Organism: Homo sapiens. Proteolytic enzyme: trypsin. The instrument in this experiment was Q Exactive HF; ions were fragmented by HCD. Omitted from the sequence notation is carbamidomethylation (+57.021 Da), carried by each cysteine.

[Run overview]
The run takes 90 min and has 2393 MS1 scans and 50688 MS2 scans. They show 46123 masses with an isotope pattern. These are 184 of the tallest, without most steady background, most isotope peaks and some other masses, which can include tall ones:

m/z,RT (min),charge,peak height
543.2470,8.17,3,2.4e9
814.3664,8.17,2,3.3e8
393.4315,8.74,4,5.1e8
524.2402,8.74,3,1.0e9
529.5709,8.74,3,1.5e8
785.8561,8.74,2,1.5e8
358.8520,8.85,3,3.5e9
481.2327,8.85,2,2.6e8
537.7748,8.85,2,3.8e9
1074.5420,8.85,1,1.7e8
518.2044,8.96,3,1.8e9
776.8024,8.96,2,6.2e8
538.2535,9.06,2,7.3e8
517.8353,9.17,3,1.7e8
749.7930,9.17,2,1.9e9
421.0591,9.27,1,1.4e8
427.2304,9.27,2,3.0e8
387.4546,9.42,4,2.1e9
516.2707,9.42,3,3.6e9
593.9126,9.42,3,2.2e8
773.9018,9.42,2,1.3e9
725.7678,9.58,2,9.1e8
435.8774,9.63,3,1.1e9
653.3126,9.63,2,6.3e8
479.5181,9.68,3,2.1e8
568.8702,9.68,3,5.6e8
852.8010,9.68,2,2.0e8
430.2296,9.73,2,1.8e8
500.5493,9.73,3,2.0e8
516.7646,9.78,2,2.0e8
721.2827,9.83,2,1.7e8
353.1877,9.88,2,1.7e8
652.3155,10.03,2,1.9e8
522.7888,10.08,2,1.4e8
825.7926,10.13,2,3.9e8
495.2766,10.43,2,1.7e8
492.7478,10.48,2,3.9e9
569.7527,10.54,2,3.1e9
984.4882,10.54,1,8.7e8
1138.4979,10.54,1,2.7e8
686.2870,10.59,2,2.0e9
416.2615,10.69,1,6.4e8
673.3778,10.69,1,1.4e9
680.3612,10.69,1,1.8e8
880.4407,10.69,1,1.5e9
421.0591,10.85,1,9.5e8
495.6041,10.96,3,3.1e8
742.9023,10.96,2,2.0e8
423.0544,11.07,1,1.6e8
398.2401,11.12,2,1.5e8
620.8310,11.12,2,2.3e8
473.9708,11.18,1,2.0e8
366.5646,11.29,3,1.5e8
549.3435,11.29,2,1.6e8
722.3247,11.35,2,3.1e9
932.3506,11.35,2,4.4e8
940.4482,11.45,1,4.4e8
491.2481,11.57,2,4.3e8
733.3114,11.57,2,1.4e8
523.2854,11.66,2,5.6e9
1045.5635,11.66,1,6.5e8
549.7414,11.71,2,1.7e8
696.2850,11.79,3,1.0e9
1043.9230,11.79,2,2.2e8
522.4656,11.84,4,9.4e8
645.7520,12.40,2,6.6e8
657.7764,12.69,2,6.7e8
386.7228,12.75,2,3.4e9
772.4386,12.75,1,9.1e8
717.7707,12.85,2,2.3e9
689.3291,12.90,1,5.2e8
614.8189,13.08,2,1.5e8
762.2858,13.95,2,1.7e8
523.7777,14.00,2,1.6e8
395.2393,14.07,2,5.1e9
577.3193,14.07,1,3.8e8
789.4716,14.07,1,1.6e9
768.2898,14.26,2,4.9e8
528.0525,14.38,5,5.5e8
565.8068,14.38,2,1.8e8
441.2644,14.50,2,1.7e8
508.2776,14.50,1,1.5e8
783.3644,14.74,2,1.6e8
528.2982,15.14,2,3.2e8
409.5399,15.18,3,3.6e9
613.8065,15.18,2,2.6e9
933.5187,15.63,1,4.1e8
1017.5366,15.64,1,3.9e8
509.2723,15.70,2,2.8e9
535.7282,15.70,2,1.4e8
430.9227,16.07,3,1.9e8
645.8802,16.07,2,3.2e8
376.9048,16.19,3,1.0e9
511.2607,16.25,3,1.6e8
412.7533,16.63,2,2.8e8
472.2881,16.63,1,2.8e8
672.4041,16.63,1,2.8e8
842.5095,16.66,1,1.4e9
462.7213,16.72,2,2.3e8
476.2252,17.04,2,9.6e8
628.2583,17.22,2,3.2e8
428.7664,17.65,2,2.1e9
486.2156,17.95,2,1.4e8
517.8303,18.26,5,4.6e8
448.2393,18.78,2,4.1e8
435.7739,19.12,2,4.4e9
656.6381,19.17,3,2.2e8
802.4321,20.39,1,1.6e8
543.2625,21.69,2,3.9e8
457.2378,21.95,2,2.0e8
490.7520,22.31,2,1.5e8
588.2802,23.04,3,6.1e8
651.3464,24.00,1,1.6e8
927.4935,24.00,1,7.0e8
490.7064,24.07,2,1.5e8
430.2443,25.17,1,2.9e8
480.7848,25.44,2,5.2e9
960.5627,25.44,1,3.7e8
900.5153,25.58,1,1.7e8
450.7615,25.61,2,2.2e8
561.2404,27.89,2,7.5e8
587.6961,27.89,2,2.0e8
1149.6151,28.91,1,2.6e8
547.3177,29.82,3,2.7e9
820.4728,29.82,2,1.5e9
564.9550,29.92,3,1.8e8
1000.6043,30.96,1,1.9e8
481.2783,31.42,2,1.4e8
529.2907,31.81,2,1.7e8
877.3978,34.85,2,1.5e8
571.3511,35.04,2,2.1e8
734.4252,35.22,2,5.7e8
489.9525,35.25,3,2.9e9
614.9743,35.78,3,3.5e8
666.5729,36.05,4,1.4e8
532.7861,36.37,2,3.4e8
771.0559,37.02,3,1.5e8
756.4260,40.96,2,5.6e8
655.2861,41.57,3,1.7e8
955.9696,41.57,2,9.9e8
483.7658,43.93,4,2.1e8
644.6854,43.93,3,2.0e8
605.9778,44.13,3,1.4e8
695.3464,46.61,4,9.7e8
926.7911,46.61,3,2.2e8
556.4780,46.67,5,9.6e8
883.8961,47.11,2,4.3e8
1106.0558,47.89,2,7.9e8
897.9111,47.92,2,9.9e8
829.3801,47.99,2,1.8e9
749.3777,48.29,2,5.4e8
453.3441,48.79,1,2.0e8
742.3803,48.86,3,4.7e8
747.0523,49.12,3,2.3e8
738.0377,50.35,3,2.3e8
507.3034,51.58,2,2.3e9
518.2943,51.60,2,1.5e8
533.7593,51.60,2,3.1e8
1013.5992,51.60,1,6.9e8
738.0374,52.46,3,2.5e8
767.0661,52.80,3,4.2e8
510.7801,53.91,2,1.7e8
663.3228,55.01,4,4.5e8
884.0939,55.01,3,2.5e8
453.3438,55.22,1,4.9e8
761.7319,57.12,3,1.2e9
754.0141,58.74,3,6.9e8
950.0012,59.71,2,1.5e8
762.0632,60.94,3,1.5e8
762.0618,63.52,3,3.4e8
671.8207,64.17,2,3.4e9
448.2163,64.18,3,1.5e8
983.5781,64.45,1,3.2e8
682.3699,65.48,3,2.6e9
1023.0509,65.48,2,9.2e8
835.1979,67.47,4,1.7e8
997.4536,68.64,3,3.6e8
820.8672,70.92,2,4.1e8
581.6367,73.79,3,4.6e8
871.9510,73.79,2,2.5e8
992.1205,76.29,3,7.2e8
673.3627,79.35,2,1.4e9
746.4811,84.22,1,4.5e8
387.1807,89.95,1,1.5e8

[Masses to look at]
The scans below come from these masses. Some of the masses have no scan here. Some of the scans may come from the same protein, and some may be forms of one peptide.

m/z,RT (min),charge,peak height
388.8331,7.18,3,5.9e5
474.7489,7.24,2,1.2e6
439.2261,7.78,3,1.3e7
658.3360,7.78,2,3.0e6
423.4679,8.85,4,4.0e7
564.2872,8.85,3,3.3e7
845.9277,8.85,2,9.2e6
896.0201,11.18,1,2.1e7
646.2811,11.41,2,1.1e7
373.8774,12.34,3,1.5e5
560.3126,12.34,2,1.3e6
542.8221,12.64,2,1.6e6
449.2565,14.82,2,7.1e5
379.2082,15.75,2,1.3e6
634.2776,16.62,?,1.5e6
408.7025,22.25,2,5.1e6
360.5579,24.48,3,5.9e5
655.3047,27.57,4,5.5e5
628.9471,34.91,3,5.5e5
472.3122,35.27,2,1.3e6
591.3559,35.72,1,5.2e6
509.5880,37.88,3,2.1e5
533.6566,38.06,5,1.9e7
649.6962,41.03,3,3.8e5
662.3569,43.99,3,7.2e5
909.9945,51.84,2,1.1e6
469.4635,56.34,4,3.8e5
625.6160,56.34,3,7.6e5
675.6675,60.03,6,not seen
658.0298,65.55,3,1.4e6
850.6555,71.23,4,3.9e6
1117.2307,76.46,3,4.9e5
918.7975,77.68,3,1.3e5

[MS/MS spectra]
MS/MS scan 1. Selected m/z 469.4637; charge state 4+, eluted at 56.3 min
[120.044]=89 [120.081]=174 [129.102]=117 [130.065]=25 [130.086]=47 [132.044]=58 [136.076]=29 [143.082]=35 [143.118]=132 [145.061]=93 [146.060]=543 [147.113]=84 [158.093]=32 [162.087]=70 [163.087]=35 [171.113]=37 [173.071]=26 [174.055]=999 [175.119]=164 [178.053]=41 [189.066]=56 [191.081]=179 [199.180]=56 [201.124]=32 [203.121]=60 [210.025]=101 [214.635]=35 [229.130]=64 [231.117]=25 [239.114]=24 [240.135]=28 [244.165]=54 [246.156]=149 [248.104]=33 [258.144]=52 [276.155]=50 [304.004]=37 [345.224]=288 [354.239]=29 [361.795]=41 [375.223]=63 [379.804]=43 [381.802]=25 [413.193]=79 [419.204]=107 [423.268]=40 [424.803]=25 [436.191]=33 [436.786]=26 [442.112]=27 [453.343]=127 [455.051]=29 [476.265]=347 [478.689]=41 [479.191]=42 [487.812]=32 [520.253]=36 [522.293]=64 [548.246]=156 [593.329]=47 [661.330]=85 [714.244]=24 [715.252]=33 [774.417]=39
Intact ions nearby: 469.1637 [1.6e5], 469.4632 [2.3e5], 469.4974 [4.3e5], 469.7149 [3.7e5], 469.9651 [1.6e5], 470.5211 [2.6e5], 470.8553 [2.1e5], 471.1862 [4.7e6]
Fragment ions: immonium F (120.08), y1-17 (158.09), y1 (175.12), y2-17 (229.13), y2 (246.16), y3 (345.22), b3 (419.20), y4 (476.27), b7^2 (478.69), b7^2 M+1 (479.19), a4 (520.25), b4 (548.25), b5 (661.33), b6 (774.42)
Match: RFDEILEASDGIMVAR with an iron(III) ion in place of three protons (+52.911 Da) (unlocalised)
Chance of being right: 0.90

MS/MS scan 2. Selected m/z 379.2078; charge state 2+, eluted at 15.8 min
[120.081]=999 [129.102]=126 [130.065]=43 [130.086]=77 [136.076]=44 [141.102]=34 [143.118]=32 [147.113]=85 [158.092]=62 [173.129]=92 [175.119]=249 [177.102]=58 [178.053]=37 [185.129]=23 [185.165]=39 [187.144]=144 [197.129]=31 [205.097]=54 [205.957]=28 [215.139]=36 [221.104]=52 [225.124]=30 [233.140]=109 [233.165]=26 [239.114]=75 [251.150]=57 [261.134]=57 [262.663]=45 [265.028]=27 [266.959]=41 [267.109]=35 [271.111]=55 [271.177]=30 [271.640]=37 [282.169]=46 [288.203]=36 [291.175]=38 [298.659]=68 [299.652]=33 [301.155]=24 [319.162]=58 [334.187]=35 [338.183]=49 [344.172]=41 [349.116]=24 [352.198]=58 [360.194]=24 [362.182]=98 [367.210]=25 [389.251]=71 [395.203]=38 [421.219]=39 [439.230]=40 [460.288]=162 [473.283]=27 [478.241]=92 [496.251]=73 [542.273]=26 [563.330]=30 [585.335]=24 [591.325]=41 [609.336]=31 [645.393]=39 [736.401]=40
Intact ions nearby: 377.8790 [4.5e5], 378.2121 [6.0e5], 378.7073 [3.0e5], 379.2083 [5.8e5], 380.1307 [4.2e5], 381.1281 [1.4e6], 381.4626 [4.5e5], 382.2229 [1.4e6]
Fragment ions: -
Match: no confident match

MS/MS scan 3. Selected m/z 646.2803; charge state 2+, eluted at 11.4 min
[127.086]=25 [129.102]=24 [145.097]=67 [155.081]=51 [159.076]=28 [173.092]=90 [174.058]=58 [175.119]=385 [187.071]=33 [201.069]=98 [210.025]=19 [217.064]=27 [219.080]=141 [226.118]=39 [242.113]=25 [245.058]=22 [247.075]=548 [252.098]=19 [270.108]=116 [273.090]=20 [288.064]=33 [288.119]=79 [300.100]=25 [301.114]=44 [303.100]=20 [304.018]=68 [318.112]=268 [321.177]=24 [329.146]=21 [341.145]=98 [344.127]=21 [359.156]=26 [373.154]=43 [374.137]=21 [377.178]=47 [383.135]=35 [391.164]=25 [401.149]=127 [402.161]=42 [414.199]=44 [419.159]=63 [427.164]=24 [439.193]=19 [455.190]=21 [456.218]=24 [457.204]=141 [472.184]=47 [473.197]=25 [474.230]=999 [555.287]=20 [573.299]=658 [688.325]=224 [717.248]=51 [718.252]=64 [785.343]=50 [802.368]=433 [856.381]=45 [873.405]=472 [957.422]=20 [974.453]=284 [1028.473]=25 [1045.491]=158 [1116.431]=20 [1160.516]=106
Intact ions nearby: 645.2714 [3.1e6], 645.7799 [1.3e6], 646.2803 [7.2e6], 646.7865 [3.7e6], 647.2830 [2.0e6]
Fragment ions: internal AT-28 (145.10), internal AT-18 (155.08), internal DA-28 (159.08), internal AT (173.09), y1 (175.12), internal DA (187.07), a2 (219.08), b2 (247.08), internal DAT-18 (270.11), internal DAT (288.12), b3-18 (300.10), internal AND (301.11), b3 (318.11), internal NDV (329.15), internal DATA (359.16), y3 (377.18), a4 (391.16), b4-18 (401.15), internal TAND (402.16), b4 (419.16), y4-18 (456.22), y4-17 (457.20), b5-18 (472.18), y4 (474.23), y5-18 (555.29), y5 (573.30), y6 (688.33), y7-17 (785.34), y7 (802.37), y8-17 (856.38), y8 (873.41), y9-17 (957.42), y9 (974.45), y10-17 (1028.47), y10 (1045.49), y11 (1160.52)
Match: MDATANDVPSDR
Chance of being right: 0.90

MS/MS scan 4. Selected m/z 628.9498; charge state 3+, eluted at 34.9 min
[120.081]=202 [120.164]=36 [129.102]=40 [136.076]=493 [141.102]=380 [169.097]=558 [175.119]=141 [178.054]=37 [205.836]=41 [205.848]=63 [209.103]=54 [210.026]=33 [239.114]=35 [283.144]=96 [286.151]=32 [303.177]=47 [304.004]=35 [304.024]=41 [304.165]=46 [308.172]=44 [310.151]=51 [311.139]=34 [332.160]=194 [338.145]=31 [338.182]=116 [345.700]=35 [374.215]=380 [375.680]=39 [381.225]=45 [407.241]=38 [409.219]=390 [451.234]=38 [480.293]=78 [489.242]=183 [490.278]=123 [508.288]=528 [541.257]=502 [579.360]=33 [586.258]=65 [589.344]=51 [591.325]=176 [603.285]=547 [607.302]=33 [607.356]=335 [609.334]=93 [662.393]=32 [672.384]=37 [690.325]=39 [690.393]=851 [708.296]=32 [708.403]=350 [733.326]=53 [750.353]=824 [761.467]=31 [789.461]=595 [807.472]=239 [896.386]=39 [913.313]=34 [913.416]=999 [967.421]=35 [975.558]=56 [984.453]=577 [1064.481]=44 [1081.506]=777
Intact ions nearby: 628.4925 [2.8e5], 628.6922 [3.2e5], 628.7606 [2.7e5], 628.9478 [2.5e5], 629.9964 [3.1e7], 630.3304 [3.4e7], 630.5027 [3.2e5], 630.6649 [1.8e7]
Fragment ions: -
Match: none found

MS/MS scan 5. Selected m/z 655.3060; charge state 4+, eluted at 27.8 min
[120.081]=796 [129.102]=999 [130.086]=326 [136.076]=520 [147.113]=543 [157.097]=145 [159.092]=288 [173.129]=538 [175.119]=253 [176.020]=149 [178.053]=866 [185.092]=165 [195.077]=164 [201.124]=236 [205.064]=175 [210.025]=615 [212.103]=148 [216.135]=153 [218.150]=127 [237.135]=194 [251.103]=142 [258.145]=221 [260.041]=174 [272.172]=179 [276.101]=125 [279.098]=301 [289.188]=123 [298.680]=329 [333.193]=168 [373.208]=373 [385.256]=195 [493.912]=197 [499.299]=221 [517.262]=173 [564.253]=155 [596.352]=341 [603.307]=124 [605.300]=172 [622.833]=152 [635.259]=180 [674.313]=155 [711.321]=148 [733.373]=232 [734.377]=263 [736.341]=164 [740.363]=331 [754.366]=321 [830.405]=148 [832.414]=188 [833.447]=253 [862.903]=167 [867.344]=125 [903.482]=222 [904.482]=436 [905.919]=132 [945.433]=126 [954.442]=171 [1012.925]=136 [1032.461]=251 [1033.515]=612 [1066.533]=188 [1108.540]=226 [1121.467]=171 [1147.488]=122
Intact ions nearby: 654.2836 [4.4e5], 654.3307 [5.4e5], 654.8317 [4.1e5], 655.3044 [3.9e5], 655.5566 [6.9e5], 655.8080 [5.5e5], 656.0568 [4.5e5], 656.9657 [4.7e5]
Fragment ions: immonium F (120.08), y1-18 (129.10), y1-17 (130.09), y1 (147.11), immonium W (159.09), b2-17 (195.08), b2 (212.10), y2 (333.19), y9^2 (517.26), b5 (564.25), y5 (605.30), b6 (711.32), y6 (736.34), y14^2 (754.37), y17^2 (905.92), y18-18^2 (945.43), y18^2 (954.44), y9 (1033.52)
Match: NPTNHFPSSEGDSSKPSLMSNAWK
Chance of being right: 0.90
Probably mixed in: SLGM(ox)AVEDTVAAK (2+), giving b2 (201.12), y2 (218.15), b3 (258.15), y3 (289.19), y7 (733.37), y9 (903.48)

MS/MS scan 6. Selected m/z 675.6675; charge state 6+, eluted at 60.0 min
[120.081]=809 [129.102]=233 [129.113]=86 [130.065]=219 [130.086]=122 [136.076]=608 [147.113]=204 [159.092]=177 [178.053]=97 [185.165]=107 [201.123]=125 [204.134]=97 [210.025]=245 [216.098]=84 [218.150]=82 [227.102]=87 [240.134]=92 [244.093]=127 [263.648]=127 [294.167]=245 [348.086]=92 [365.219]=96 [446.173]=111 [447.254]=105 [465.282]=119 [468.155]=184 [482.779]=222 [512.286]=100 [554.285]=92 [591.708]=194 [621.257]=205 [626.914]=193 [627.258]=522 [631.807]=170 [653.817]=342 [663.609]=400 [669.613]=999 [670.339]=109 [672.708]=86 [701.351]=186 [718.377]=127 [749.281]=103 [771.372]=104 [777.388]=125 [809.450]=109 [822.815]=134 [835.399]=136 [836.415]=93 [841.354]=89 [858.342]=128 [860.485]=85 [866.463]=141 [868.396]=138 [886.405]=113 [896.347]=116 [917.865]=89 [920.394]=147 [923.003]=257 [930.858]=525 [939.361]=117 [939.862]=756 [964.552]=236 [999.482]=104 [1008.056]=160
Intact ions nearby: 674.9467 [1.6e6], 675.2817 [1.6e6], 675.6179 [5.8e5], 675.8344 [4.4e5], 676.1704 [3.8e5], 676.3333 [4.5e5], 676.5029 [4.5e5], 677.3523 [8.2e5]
Fragment ions: immonium F (120.08), y1-18 (129.10), immonium R (129.11), y1-17 (130.09), immonium Y (136.08), y1 (147.11), internal GEG (244.09), y14^2 (866.46), b8-18 (868.40), b8 (886.41), y15^2 (923.00), b9 (999.48), y17^2 (1008.06)
Match: FAHTNVESLVNEYDDNGEGIILFRPSHLTNKFEDK
Chance of being right: 0.60

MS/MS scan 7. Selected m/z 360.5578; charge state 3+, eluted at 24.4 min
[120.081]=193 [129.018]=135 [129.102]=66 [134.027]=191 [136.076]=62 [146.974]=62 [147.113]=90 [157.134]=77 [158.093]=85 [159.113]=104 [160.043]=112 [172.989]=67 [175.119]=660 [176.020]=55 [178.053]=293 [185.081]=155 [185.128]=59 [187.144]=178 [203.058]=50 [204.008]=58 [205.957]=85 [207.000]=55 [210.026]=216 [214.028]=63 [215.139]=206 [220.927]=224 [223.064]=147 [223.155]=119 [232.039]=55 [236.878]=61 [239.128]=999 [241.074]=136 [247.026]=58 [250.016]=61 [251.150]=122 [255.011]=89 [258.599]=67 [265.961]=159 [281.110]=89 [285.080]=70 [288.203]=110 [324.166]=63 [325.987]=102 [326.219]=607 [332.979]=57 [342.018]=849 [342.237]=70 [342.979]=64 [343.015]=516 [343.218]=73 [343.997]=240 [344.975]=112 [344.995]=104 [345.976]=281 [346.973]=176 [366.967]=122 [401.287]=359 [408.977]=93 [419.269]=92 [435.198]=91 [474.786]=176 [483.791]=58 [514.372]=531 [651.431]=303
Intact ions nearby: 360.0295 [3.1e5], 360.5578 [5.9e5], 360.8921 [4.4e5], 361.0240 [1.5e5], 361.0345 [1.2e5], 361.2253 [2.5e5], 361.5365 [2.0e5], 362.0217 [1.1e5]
Fragment ions: y1-17 (158.09), y1 (175.12), a2 (215.14), y2 (288.20), internal SVH (324.17), y5^2 (326.22), y3 (401.29), y7^2 (419.27), y8-18^2 (474.79), y8^2 (483.79), y4 (514.37), y5 (651.43)
Match: LESVHIILR
Chance of being right: 0.99

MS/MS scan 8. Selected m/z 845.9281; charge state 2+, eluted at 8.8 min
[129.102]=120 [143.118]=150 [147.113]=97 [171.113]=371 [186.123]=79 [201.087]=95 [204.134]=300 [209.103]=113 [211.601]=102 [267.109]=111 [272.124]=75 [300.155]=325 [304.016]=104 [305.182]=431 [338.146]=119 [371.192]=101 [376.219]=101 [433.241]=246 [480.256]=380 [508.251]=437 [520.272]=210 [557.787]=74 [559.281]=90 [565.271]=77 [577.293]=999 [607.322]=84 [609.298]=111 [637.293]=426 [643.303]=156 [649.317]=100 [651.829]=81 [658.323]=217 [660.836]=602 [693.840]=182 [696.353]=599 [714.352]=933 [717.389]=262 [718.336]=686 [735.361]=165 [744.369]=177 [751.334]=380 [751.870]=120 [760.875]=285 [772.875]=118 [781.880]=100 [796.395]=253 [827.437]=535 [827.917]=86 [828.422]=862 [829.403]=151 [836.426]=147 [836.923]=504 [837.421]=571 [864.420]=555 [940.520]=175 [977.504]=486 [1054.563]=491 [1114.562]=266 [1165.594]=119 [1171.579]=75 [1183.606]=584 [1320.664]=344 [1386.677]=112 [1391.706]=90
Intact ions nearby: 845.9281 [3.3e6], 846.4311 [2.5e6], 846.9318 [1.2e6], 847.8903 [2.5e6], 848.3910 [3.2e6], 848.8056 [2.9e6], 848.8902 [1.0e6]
Fragment ions: y1-18 (129.10), a2 (143.12), y1 (147.11), b2 (171.11), y2-18 (186.12), internal AE (201.09), y2 (204.13), internal AH (209.10), internal HE (267.11), internal AEA (272.12), b3 (300.16), y3 (305.18), internal EAH (338.15), b4 (371.19), y4 (376.22), y5 (433.24), a5 (480.26), b5 (508.25), y6 (520.27), b10^2 (557.79), y7-18 (559.28), y7 (577.29), a6 (609.30), b6 (637.29), b13-18^2 (649.32), y13-18^2 (651.83), b13^2 (658.32), y13^2 (660.84), b14^2 (693.84), y14^2 (696.35), y8 (714.35), b15-18^2 (735.36), b15^2 (744.37), b7 (751.33), y15-18^2 (751.87), y15^2 (760.88), b16^2 (772.88), y16^2 (796.40), y9 (827.44), a8 (836.43), precursor-18^2 (836.92), precursor-17^2 (837.42), b8 (864.42), y10 (940.52), b9 (977.50), y11 (1054.56), b10 (1114.56), y12-18 (1165.59), b11 (1171.58), y12 (1183.61), y13 (1320.66), b14 (1386.68), y14 (1391.71)
Match: VAEAHENIIHGSGATGK
Chance of being right: 0.99

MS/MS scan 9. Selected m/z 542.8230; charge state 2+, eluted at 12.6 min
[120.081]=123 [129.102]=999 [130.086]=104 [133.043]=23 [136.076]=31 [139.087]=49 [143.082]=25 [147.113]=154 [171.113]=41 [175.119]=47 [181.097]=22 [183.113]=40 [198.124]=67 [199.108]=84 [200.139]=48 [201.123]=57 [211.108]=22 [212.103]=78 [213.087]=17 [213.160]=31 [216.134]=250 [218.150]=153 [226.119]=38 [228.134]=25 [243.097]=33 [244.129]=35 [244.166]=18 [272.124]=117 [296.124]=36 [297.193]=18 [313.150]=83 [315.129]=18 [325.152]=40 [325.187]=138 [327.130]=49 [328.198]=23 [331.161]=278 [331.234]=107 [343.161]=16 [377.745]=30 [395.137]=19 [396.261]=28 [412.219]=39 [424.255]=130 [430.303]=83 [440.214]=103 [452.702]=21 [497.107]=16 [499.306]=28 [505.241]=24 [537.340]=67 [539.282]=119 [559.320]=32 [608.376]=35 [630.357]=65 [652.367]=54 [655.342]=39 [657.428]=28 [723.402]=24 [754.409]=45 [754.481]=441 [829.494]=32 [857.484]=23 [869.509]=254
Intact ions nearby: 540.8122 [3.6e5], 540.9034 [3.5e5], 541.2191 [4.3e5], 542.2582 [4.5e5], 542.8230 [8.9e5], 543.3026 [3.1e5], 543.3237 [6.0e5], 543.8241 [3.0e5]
Fragment ions: y1-18 (129.10), y1-17 (130.09), y1 (147.11), b2-18 (198.12), b2-17 (199.11), y2-18 (200.14), y2-17 (201.12), internal PN (212.10), internal DP (213.09), internal IV (213.16), b2 (216.13), y2 (218.15), internal NI (228.13), internal KD (244.13), b3-18 (313.15), internal PNI (325.19), internal DPN (327.13), b3 (331.16), y3 (331.23), y7^2 (377.75), internal PNIV (424.26), y4 (430.30), internal DPNI (440.21), y9^2 (499.31), internal PNIVI (537.34), internal PNIVIA (608.38), b6 (655.34), y6 (657.43), b7 (754.41), y7 (754.48), y8 (869.51)
Match: SKDPNIVIAK
Chance of being right: 0.99

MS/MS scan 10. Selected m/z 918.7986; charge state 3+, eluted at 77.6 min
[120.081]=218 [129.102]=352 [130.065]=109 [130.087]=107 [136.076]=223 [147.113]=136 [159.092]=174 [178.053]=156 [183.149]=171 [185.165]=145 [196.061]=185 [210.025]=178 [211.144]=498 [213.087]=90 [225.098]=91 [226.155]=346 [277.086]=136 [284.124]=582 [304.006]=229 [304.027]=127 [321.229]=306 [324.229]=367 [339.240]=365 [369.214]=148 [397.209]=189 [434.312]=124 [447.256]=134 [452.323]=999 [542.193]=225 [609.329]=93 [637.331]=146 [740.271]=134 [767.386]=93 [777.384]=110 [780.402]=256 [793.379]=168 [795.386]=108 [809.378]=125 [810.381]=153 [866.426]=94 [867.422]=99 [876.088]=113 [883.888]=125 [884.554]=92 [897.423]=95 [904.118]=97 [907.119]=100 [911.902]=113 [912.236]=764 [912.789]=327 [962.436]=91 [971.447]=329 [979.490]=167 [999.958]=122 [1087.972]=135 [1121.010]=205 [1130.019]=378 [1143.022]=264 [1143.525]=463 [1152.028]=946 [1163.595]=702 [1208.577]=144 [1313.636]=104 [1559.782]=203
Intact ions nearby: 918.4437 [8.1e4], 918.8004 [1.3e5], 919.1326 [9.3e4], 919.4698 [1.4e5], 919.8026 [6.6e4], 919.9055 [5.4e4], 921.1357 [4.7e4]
Fragment ions: immonium F (120.08), y1-18 (129.10), y1-17 (130.09), immonium Y (136.08), y1 (147.11), internal PL-28 (183.15), internal PL (211.14), b2 (226.16), b3-18 (321.23), internal PLL (324.23), b3 (339.24), b4-18 (434.31), b8-17^2 (447.26), b4 (452.32), y6 (637.33), b15^2 (767.39), y8 (809.38), precursor-18^3 (912.79), y20-18^2 (962.44), y20^2 (971.45), y10 (979.49), y23-18^2 (1143.02), y23-17^2 (1143.53), y23^2 (1152.03), y24^2 (1208.58), y26^2 (1313.64)
Match: KPLLPYTPGSDVAGVIEAVGDNASAFK with a potassium ion in place of a proton (+37.956 Da) (unlocalised)
Chance of being right: 0.40

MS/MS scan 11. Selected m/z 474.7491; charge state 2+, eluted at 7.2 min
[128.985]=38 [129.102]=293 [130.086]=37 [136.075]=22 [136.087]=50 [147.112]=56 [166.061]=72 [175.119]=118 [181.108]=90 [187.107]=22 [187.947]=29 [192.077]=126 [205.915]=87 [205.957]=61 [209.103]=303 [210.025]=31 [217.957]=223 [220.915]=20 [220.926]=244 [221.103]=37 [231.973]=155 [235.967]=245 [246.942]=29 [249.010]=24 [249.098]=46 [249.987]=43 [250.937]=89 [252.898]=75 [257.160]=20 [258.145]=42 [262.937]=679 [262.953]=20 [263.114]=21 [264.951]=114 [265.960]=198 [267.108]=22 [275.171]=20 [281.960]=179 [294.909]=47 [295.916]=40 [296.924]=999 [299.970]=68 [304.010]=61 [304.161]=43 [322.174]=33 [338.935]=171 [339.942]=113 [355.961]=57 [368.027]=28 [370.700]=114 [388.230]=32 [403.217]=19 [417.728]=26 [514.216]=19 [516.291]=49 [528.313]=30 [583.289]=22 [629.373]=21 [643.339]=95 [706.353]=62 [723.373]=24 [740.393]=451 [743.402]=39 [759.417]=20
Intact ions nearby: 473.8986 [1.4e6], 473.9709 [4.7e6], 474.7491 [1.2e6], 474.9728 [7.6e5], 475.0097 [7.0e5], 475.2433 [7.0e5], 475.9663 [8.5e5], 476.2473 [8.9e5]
Fragment ions: y1 (175.12), a2 (181.11), b2 (209.10), y2 (304.16), y5^2 (322.17), y6^2 (370.70), b5 (516.29), y5 (643.34), y6-17 (723.37), y6 (740.39)
Match: AHPPLEER
Chance of being right: 0.98

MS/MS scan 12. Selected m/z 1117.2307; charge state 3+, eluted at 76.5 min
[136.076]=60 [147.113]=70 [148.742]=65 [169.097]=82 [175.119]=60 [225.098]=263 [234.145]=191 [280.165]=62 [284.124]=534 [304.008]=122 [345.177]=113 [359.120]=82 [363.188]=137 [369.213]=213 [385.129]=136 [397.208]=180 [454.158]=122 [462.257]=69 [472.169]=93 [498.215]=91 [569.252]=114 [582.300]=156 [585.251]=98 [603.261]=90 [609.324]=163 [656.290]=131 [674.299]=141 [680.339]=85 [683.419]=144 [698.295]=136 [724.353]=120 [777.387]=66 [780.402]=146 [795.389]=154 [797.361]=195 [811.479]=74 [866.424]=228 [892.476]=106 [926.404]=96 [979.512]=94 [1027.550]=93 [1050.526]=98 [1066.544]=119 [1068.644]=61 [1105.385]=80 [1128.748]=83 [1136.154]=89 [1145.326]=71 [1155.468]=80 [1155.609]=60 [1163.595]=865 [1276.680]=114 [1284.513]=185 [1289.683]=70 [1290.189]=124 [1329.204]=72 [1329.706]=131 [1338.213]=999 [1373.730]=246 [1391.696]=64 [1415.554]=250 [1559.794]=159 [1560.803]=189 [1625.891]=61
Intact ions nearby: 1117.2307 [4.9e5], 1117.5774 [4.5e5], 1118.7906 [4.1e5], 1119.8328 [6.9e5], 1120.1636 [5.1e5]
Fragment ions: y1 (175.12), b5-18 (472.17), b6-18 (585.25), b6 (603.26), b7-18 (656.29), b7 (674.30), internal PPALWD (680.34), y6 (683.42), y7 (811.48), y9 (1027.55), y10 (1155.61), y23^2 (1289.68), y23^2 M+1 (1290.19), y24-18^2 (1329.20), y24-17^2 (1329.71), y24^2 (1338.21), y25^2 (1373.73), y14 (1625.89)
Match: ESDTGLAPPALWDLAADKQTLQSEQPLQVAR via the M+1 peak
Chance of being right: 0.90

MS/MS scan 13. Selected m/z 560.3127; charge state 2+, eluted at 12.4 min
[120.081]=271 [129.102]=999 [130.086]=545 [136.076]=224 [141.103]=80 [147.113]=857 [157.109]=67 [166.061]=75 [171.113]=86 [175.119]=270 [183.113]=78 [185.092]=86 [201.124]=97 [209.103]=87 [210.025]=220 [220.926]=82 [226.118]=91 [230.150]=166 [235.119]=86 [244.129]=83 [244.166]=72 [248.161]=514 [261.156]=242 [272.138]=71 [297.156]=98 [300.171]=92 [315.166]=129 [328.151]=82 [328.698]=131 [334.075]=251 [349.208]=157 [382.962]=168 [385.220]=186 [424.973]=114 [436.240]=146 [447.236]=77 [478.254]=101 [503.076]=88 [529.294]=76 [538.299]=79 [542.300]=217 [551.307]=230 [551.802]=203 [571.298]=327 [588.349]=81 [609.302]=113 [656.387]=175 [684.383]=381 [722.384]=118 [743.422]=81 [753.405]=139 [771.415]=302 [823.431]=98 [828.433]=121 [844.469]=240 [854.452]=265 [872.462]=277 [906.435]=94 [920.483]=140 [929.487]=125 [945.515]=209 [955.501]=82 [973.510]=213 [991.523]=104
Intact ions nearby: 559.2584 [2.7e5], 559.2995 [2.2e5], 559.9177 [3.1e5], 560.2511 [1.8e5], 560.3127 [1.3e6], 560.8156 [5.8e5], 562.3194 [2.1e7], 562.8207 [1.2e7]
Fragment ions: y1-18 (129.10), y1-17 (130.09), y1 (147.11), internal LS-18 (183.11), internal LS (201.12), y2-18 (230.15), y2 (248.16), internal WL (300.17), y3 (349.21), b3 (385.22), y4 (436.24), b8-18^2 (478.25), precursor-18^2 (551.31), precursor-17^2 (551.80), b4 (571.30), a5 (656.39), b5 (684.38), a6 (743.42), b6-18 (753.41), b6 (771.42), a7 (844.47), b7-18 (854.45), b7 (872.46), a8 (945.52), b8-18 (955.50), b8 (973.51)
Match: RVEWLSTTK
Chance of being right: 0.99

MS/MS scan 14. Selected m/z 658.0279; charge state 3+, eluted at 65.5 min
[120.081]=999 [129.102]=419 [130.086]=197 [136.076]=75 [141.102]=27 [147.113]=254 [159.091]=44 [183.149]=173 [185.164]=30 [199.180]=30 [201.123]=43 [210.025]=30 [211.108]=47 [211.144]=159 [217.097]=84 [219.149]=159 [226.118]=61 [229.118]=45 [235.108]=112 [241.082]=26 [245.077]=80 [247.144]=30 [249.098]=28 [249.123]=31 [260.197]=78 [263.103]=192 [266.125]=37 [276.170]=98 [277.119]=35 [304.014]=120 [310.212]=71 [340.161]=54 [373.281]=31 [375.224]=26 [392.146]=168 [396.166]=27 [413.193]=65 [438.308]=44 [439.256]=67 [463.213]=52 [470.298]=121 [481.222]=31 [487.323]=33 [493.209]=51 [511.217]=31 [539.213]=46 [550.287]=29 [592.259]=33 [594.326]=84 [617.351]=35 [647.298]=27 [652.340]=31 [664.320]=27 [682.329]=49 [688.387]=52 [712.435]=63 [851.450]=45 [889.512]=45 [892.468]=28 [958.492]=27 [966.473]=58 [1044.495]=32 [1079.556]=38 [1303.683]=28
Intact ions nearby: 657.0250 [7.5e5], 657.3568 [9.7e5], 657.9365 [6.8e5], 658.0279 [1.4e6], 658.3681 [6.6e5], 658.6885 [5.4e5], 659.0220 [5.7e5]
Fragment ions: immonium F (120.08), y1-18 (129.10), y1-17 (130.09), y1 (147.11), b2-18 (217.10), b2 (235.11), y2 (260.20), internal PGGQ (340.16), y3 (373.28), y7 (712.44), y12 (1303.68)
Match: FSVPHVCARFGPGGQLIK via the M+2 peak
Chance of being right: 0.85

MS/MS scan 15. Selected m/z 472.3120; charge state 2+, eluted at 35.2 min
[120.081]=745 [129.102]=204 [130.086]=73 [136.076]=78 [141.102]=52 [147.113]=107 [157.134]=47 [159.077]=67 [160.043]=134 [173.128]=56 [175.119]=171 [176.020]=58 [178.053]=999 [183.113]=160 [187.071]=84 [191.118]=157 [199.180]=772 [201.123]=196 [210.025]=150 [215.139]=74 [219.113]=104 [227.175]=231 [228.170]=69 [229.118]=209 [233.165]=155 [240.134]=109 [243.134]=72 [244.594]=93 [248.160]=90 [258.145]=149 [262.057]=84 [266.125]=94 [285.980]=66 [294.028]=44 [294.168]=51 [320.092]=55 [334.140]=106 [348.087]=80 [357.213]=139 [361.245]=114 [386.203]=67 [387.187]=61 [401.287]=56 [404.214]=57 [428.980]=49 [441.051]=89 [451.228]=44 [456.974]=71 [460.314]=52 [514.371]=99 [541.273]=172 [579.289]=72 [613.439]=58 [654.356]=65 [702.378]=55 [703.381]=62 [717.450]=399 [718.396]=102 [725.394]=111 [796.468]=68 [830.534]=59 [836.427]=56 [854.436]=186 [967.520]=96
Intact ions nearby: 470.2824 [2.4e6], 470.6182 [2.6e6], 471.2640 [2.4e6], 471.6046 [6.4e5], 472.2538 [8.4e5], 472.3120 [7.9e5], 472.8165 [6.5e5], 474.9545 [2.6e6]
Fragment ions: y1-18 (129.10), y1-17 (130.09), y1 (147.11), a2 (199.18), b2 (227.18), internal IGS-18 (240.13), y2 (248.16), internal IGS (258.15), internal GSIV (357.21), y3 (361.25), y4 (460.31), y7 (717.45), y8 (830.53)
Match: LIGSIVLTK
Chance of being right: 0.99
Probably mixed in: LDAFIEALHQEK (3+), giving b2 (229.12), y3 (404.21), y4 (541.27), y5 (654.36), y6 (725.39), y7 (854.44), y8 (967.52)

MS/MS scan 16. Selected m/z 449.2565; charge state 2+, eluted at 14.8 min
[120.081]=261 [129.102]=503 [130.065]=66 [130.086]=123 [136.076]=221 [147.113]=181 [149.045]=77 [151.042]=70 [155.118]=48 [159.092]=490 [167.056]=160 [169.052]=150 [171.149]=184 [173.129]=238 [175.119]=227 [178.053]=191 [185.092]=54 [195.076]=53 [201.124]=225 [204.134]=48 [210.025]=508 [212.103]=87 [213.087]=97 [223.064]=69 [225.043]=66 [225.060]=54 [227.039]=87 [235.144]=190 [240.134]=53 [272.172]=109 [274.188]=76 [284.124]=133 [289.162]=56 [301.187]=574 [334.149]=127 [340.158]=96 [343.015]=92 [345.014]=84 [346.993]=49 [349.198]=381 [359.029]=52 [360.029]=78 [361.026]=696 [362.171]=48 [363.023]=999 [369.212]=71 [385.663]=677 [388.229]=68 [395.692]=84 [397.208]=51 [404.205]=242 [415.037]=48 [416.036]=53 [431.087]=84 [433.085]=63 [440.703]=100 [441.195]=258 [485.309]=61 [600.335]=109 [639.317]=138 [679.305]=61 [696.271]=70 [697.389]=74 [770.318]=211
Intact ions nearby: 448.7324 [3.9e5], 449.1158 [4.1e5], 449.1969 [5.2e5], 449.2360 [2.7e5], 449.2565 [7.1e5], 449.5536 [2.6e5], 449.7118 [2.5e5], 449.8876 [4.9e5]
Fragment ions: y1-18 (129.10), y1-17 (130.09), y1 (147.11), a2 (173.13), b2 (201.12), y2 (204.13), y3 (301.19), y7^2 (349.20), y5 (485.31), y6 (600.34), y7 (697.39)
Match: LSPDAIPGK
Chance of being right: 0.99

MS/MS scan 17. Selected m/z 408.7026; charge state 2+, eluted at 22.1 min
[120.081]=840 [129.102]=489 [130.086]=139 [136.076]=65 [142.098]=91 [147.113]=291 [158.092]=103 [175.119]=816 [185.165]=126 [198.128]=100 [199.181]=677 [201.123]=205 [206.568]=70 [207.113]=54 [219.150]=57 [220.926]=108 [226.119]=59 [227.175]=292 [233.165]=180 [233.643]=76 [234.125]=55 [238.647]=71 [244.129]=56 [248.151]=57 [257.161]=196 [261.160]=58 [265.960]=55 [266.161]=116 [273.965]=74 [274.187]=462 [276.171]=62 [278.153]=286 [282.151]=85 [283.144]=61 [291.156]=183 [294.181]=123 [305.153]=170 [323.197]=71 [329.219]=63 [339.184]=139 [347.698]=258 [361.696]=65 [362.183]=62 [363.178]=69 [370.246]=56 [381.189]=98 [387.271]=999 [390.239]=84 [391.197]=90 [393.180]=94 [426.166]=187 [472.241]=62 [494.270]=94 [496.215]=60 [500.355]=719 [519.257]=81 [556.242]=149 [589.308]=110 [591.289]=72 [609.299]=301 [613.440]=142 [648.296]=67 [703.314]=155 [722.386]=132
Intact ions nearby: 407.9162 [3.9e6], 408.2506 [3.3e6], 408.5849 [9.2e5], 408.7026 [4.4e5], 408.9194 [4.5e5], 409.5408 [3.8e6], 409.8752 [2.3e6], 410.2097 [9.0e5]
Fragment ions: -
Match: unknown
Seems to contain ions of: HKDIDILIVR (3+), giving y1 (175.12), b2 (266.16), y2 (274.19), b3 (381.19), y3 (387.27), b4 (494.27), y4 (500.36), b5 (609.30), y5 (613.44), b6 (722.39)

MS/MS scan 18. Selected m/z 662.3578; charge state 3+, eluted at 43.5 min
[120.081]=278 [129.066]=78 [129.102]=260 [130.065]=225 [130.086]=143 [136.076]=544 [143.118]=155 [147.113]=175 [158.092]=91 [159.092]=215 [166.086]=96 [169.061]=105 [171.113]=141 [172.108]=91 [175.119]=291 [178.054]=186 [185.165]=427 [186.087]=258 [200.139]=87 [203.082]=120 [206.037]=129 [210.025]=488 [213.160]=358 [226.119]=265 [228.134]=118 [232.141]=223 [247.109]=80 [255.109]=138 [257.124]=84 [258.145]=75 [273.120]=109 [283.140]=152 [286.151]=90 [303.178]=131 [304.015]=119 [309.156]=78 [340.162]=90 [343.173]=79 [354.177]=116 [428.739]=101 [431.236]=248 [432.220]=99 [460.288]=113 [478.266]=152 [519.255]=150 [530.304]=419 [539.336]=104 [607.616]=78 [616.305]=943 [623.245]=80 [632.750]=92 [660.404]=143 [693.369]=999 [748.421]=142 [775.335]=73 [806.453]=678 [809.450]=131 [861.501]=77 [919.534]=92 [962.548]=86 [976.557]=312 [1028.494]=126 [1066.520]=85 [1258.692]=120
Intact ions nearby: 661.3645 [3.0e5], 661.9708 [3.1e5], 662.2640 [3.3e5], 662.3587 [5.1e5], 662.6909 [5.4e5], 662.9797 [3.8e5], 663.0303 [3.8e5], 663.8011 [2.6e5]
Fragment ions: immonium Y (136.08), a2 (158.09), b2-17 (169.06), y1 (175.12), b2 (186.09), b3-18 (255.11), b3 (273.12), internal GPQ (283.14), y2-17 (286.15), y2 (303.18), internal GPQG (340.16), b4-18 (354.18), y3 (431.24), internal YVQQ (519.26), y4 (530.30), y5 (693.37), y6 (806.45), y7 (919.53), y8 (976.56), b11 (1066.52), y11 (1258.69)
Match: GQSVQQVGPQGLLYVQQR
Chance of being right: 0.99

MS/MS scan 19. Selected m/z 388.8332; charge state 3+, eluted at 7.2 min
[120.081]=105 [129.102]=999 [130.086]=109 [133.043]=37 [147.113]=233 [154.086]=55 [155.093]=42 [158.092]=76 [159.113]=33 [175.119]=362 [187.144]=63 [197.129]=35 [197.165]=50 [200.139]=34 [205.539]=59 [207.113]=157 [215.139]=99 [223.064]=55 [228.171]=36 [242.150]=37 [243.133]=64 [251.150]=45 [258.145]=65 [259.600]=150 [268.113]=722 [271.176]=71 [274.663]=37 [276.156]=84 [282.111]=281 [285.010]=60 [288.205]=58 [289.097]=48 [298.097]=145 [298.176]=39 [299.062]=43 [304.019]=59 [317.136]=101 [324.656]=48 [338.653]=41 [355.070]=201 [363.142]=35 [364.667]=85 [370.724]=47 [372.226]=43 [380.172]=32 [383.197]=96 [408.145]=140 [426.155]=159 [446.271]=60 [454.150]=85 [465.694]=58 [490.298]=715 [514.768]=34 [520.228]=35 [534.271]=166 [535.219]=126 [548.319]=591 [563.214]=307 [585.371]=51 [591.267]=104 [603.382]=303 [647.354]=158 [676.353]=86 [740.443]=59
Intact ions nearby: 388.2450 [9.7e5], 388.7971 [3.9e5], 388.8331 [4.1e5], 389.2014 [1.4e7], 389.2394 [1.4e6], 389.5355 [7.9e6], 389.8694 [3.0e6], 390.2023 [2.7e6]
Fragment ions: immonium F (120.08), immonium C(cam) (133.04), y1-17 (158.09), y1 (175.12), a2 (207.11), y6^2 (364.67), y8^2 (465.69), y4 (520.23), y5 (591.27)
Match: SFSDHAQCGR
Chance of being right: 0.90
Probably mixed in: HCQHLTTLR (3+), giving y2 (288.21), b2 (298.10), b3 (426.16), y4 (490.30), b4 (563.21), y5 (603.38), y6 (740.44)

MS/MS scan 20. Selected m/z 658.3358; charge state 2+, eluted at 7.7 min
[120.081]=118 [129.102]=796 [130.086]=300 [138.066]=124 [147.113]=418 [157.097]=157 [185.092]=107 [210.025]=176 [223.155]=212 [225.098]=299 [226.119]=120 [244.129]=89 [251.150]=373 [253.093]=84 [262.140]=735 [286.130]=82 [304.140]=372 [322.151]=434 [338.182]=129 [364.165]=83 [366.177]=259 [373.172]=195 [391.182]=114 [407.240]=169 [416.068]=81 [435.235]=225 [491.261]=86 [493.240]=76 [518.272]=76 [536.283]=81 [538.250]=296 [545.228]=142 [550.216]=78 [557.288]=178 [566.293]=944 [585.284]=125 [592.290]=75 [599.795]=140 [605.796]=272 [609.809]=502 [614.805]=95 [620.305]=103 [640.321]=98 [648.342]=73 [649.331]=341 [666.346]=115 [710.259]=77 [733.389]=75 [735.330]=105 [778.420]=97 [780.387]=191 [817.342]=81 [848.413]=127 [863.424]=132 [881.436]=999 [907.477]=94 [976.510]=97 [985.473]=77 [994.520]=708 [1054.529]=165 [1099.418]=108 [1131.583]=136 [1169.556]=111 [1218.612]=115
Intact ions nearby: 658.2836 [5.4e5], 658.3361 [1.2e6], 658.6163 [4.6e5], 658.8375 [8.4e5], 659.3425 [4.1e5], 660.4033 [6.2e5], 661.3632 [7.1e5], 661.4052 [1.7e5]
Fragment ions: immonium F (120.08), y1-18 (129.10), y1-17 (130.09), y1 (147.11), a2 (157.10), b2 (185.09), internal HL-28 (223.16), internal SH (225.10), y2-18 (244.13), internal HL (251.15), y2 (262.14), b3-18 (304.14), b3 (322.15), internal SHL (338.18), y3-18 (373.17), y3 (391.18), a4 (407.24), b4 (435.24), internal TNKF (491.26), b5-18 (518.27), b5 (536.28), y4 (538.25), y9-18^2 (557.29), y9^2 (566.29), b10^2 (585.28), y10^2 (609.81), y5-18 (648.34), precursor-18^2 (649.33), y5 (666.35), b7 (778.42), y6 (780.39), y7-18 (863.42), y7 (881.44), b8-18 (907.48), y8-18 (976.51), y8 (994.52), b9 (1054.53), y9 (1131.58), b10 (1169.56), y10 (1218.61)
Match: PSHLTNKFEDK
Chance of being right: 0.99

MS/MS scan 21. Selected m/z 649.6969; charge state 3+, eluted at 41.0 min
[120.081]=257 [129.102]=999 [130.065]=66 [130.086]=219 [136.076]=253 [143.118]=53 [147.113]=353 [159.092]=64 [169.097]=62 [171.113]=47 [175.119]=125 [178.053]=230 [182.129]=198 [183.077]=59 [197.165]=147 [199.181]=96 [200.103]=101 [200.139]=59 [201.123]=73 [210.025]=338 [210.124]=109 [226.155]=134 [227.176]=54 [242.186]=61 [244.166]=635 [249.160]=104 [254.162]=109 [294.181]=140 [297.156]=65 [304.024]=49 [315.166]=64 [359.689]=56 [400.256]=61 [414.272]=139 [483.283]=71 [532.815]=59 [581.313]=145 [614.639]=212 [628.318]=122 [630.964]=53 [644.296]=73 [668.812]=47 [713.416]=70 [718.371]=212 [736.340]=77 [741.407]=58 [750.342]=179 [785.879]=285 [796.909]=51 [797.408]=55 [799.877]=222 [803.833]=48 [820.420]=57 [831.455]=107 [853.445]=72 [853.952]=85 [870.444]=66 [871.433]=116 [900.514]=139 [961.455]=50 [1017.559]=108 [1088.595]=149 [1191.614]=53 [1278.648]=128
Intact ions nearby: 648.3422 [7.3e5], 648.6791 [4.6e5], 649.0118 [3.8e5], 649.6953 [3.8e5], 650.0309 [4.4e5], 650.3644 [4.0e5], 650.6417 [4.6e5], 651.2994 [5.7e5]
Fragment ions: immonium F (120.08), y1-18 (129.10), y1-17 (130.09), y1 (147.11), b2 (242.19), y2 (294.18), internal LGSG (315.17), y6^2 (359.69), y5 (581.31), y6 (718.37), y16^2 (796.91), y16^2 M+1 (797.41), y7 (831.46), y17^2 (853.45), y17^2 M+1 (853.95), b11 (1017.56), y11 (1191.61), y12 (1278.65)
Match: KILGSGISSSSVLHGMVFK
Chance of being right: 0.99

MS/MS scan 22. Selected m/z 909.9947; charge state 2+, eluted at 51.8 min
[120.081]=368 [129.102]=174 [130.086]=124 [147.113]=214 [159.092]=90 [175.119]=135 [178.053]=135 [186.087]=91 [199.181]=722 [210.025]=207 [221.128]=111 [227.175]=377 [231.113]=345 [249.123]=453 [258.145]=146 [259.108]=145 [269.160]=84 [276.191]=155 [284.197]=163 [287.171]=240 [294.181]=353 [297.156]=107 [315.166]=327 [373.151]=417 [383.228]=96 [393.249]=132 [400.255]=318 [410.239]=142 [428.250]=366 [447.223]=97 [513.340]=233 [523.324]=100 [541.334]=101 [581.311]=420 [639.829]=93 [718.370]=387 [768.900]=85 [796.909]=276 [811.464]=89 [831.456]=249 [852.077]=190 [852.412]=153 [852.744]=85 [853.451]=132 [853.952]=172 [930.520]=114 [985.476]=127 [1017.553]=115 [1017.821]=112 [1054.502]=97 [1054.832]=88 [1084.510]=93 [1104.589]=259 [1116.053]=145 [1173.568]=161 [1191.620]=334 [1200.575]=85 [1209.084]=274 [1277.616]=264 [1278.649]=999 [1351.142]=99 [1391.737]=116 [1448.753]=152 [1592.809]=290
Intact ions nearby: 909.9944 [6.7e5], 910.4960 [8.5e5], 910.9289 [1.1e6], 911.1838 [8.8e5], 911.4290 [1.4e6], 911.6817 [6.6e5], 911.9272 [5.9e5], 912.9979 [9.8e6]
Relative to scan 21, this peptide measures about 128.09 Da lighter. Recurring here: that scan's y2, y5, y6, y7, y11, y12, y16^2 and y17^2.
Fragment ions: immonium F (120.08), y1-18 (129.10), y1-17 (130.09), y1 (147.11), a2 (199.18), b2 (227.18), internal LGS (258.15), b3 (284.20), y2 (294.18), internal LGSG (315.17), y3 (393.25), a5 (400.26), b5-18 (410.24), b5 (428.25), a6 (513.34), b6-18 (523.32), b6 (541.33), y5 (581.31), y12^2 (639.83), y6 (718.37), y16^2 (796.91), y7 (831.46), y17^2 (853.45), y17^2 M+1 (853.95), y8 (930.52), y9 (1017.55), y10 (1104.59), y11 (1191.62), y12 (1278.65), y13 (1391.74), y14 (1448.75), y16 (1592.81)
Match: ILGSGISSSSVLHGMVFK
Chance of being right: 0.99

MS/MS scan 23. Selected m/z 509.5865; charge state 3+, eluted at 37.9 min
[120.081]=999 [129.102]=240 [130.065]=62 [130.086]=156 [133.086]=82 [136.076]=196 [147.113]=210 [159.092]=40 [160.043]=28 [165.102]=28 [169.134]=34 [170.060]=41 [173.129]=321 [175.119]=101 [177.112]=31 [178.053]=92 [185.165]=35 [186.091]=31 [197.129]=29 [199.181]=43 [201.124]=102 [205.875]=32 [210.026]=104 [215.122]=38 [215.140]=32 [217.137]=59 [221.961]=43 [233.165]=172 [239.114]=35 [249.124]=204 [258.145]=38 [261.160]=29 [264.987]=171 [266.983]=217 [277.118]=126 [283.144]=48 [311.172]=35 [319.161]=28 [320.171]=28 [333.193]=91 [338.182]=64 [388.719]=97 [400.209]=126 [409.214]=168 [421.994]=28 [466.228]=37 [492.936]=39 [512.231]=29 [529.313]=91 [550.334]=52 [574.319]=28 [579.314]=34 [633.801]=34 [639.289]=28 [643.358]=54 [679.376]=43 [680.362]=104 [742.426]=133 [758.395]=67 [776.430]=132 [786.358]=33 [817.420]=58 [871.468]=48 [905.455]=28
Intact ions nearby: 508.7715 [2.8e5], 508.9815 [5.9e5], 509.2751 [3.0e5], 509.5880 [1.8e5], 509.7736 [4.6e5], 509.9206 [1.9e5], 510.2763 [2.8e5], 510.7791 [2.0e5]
Fragment ions: immonium F (120.08), y1-18 (129.10), y1-17 (130.09), immonium Y (136.08), y1 (147.11), a2 (233.17), y2-18 (258.15), b2 (261.16), y5 (574.32), y10^2 (633.80)
Match: FIYFNHMNLAEK
Chance of being right: 0.90

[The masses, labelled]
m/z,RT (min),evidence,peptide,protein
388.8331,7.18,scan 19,SFSDHAQCGR,NTAN1
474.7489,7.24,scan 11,AHPPLEER,NTAN1
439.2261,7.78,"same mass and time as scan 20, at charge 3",PSHLTNKFEDK,PDIA3
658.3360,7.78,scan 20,PSHLTNKFEDK,PDIA3
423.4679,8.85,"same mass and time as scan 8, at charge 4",VAEAHENIIHGSGATGK,CRYZ
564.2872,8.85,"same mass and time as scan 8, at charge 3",VAEAHENIIHGSGATGK,CRYZ
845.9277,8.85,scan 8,VAEAHENIIHGSGATGK,CRYZ
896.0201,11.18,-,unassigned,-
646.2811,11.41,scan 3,MDATANDVPSDR,PDIA4
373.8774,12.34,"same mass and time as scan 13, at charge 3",RVEWLSTTK,PIWIL3
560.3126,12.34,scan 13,RVEWLSTTK,PIWIL3
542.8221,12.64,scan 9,SKDPNIVIAK,PDIA3
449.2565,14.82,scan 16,LSPDAIPGK,FASN
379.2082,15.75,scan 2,unassigned,-
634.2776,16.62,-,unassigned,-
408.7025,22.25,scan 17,unassigned,-
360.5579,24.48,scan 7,LESVHIILR,XPO7
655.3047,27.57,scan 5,NPTNHFPSSEGDSSKPSLMSNAWK,BMP15
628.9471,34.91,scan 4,unassigned,-
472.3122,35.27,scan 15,LIGSIVLTK,PIWIL3
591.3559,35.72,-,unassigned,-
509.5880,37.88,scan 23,FIYFNHMNLAEK,CCZ1
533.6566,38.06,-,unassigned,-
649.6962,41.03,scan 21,KILGSGISSSSVLHGMVFK,CCT8
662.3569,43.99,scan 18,GQSVQQVGPQGLLYVQQR,NTAN1
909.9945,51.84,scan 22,ILGSGISSSSVLHGMVFK,CCT8
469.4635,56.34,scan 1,"RFDEILEASDGIMVAR, carrying an iron(III) ion in place of three protons (+52.911 Da) at an undetermined site",PKM
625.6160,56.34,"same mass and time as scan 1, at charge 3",RFDEILEASDGIMVAR with an iron(III) ion in place of three protons (+52.911 Da) (unlocalised),PKM
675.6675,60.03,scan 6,FAHTNVESLVNEYDDNGEGIILFRPSHLTNKFEDK (uncertain),"PDIA3, if the peptide is right"
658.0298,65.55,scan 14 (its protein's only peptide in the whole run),FSVPHVCARFGPGGQLIK via the M+2 peak,SEC16A (rests on one peptide)
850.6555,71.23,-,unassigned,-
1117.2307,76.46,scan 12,ESDTGLAPPALWDLAADKQTLQSEQPLQVAR via the M+1 peak,PSMC2
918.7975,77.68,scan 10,KPLLPYTPGSDVAGVIEAVGDNASAFK + a potassium ion in place of a proton (+37.956 Da) (site open) (only a guess),"CRYZ, if the peptide is right"

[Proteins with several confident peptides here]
- Scans 9 and 20: 2 peptides of Protein disulfide-isomerase A3 (PDIA3, P30101). These scans cover residues 208-218 and 424-433 of its 505 residues. Scan 6 may belong here too.
- Scans 11, 18 and 19: 3 peptides of Protein N-terminal asparagine amidohydrolase (NTAN1, Q96AB6). These scans cover residues 22-29, 35-52 and 111-120 of its 310 residues.
- Scans 13 and 15: 2 peptides of Piwi-like protein 3 (PIWIL3, Q7Z3Z3). These scans cover residues 191-199 and 318-326 of its 882 residues.
- Scans 21 and 22: 2 peptides of T-complex protein 1 subunit theta (CCT8, P50990). These scans cover residues 206-224 of its 548 residues.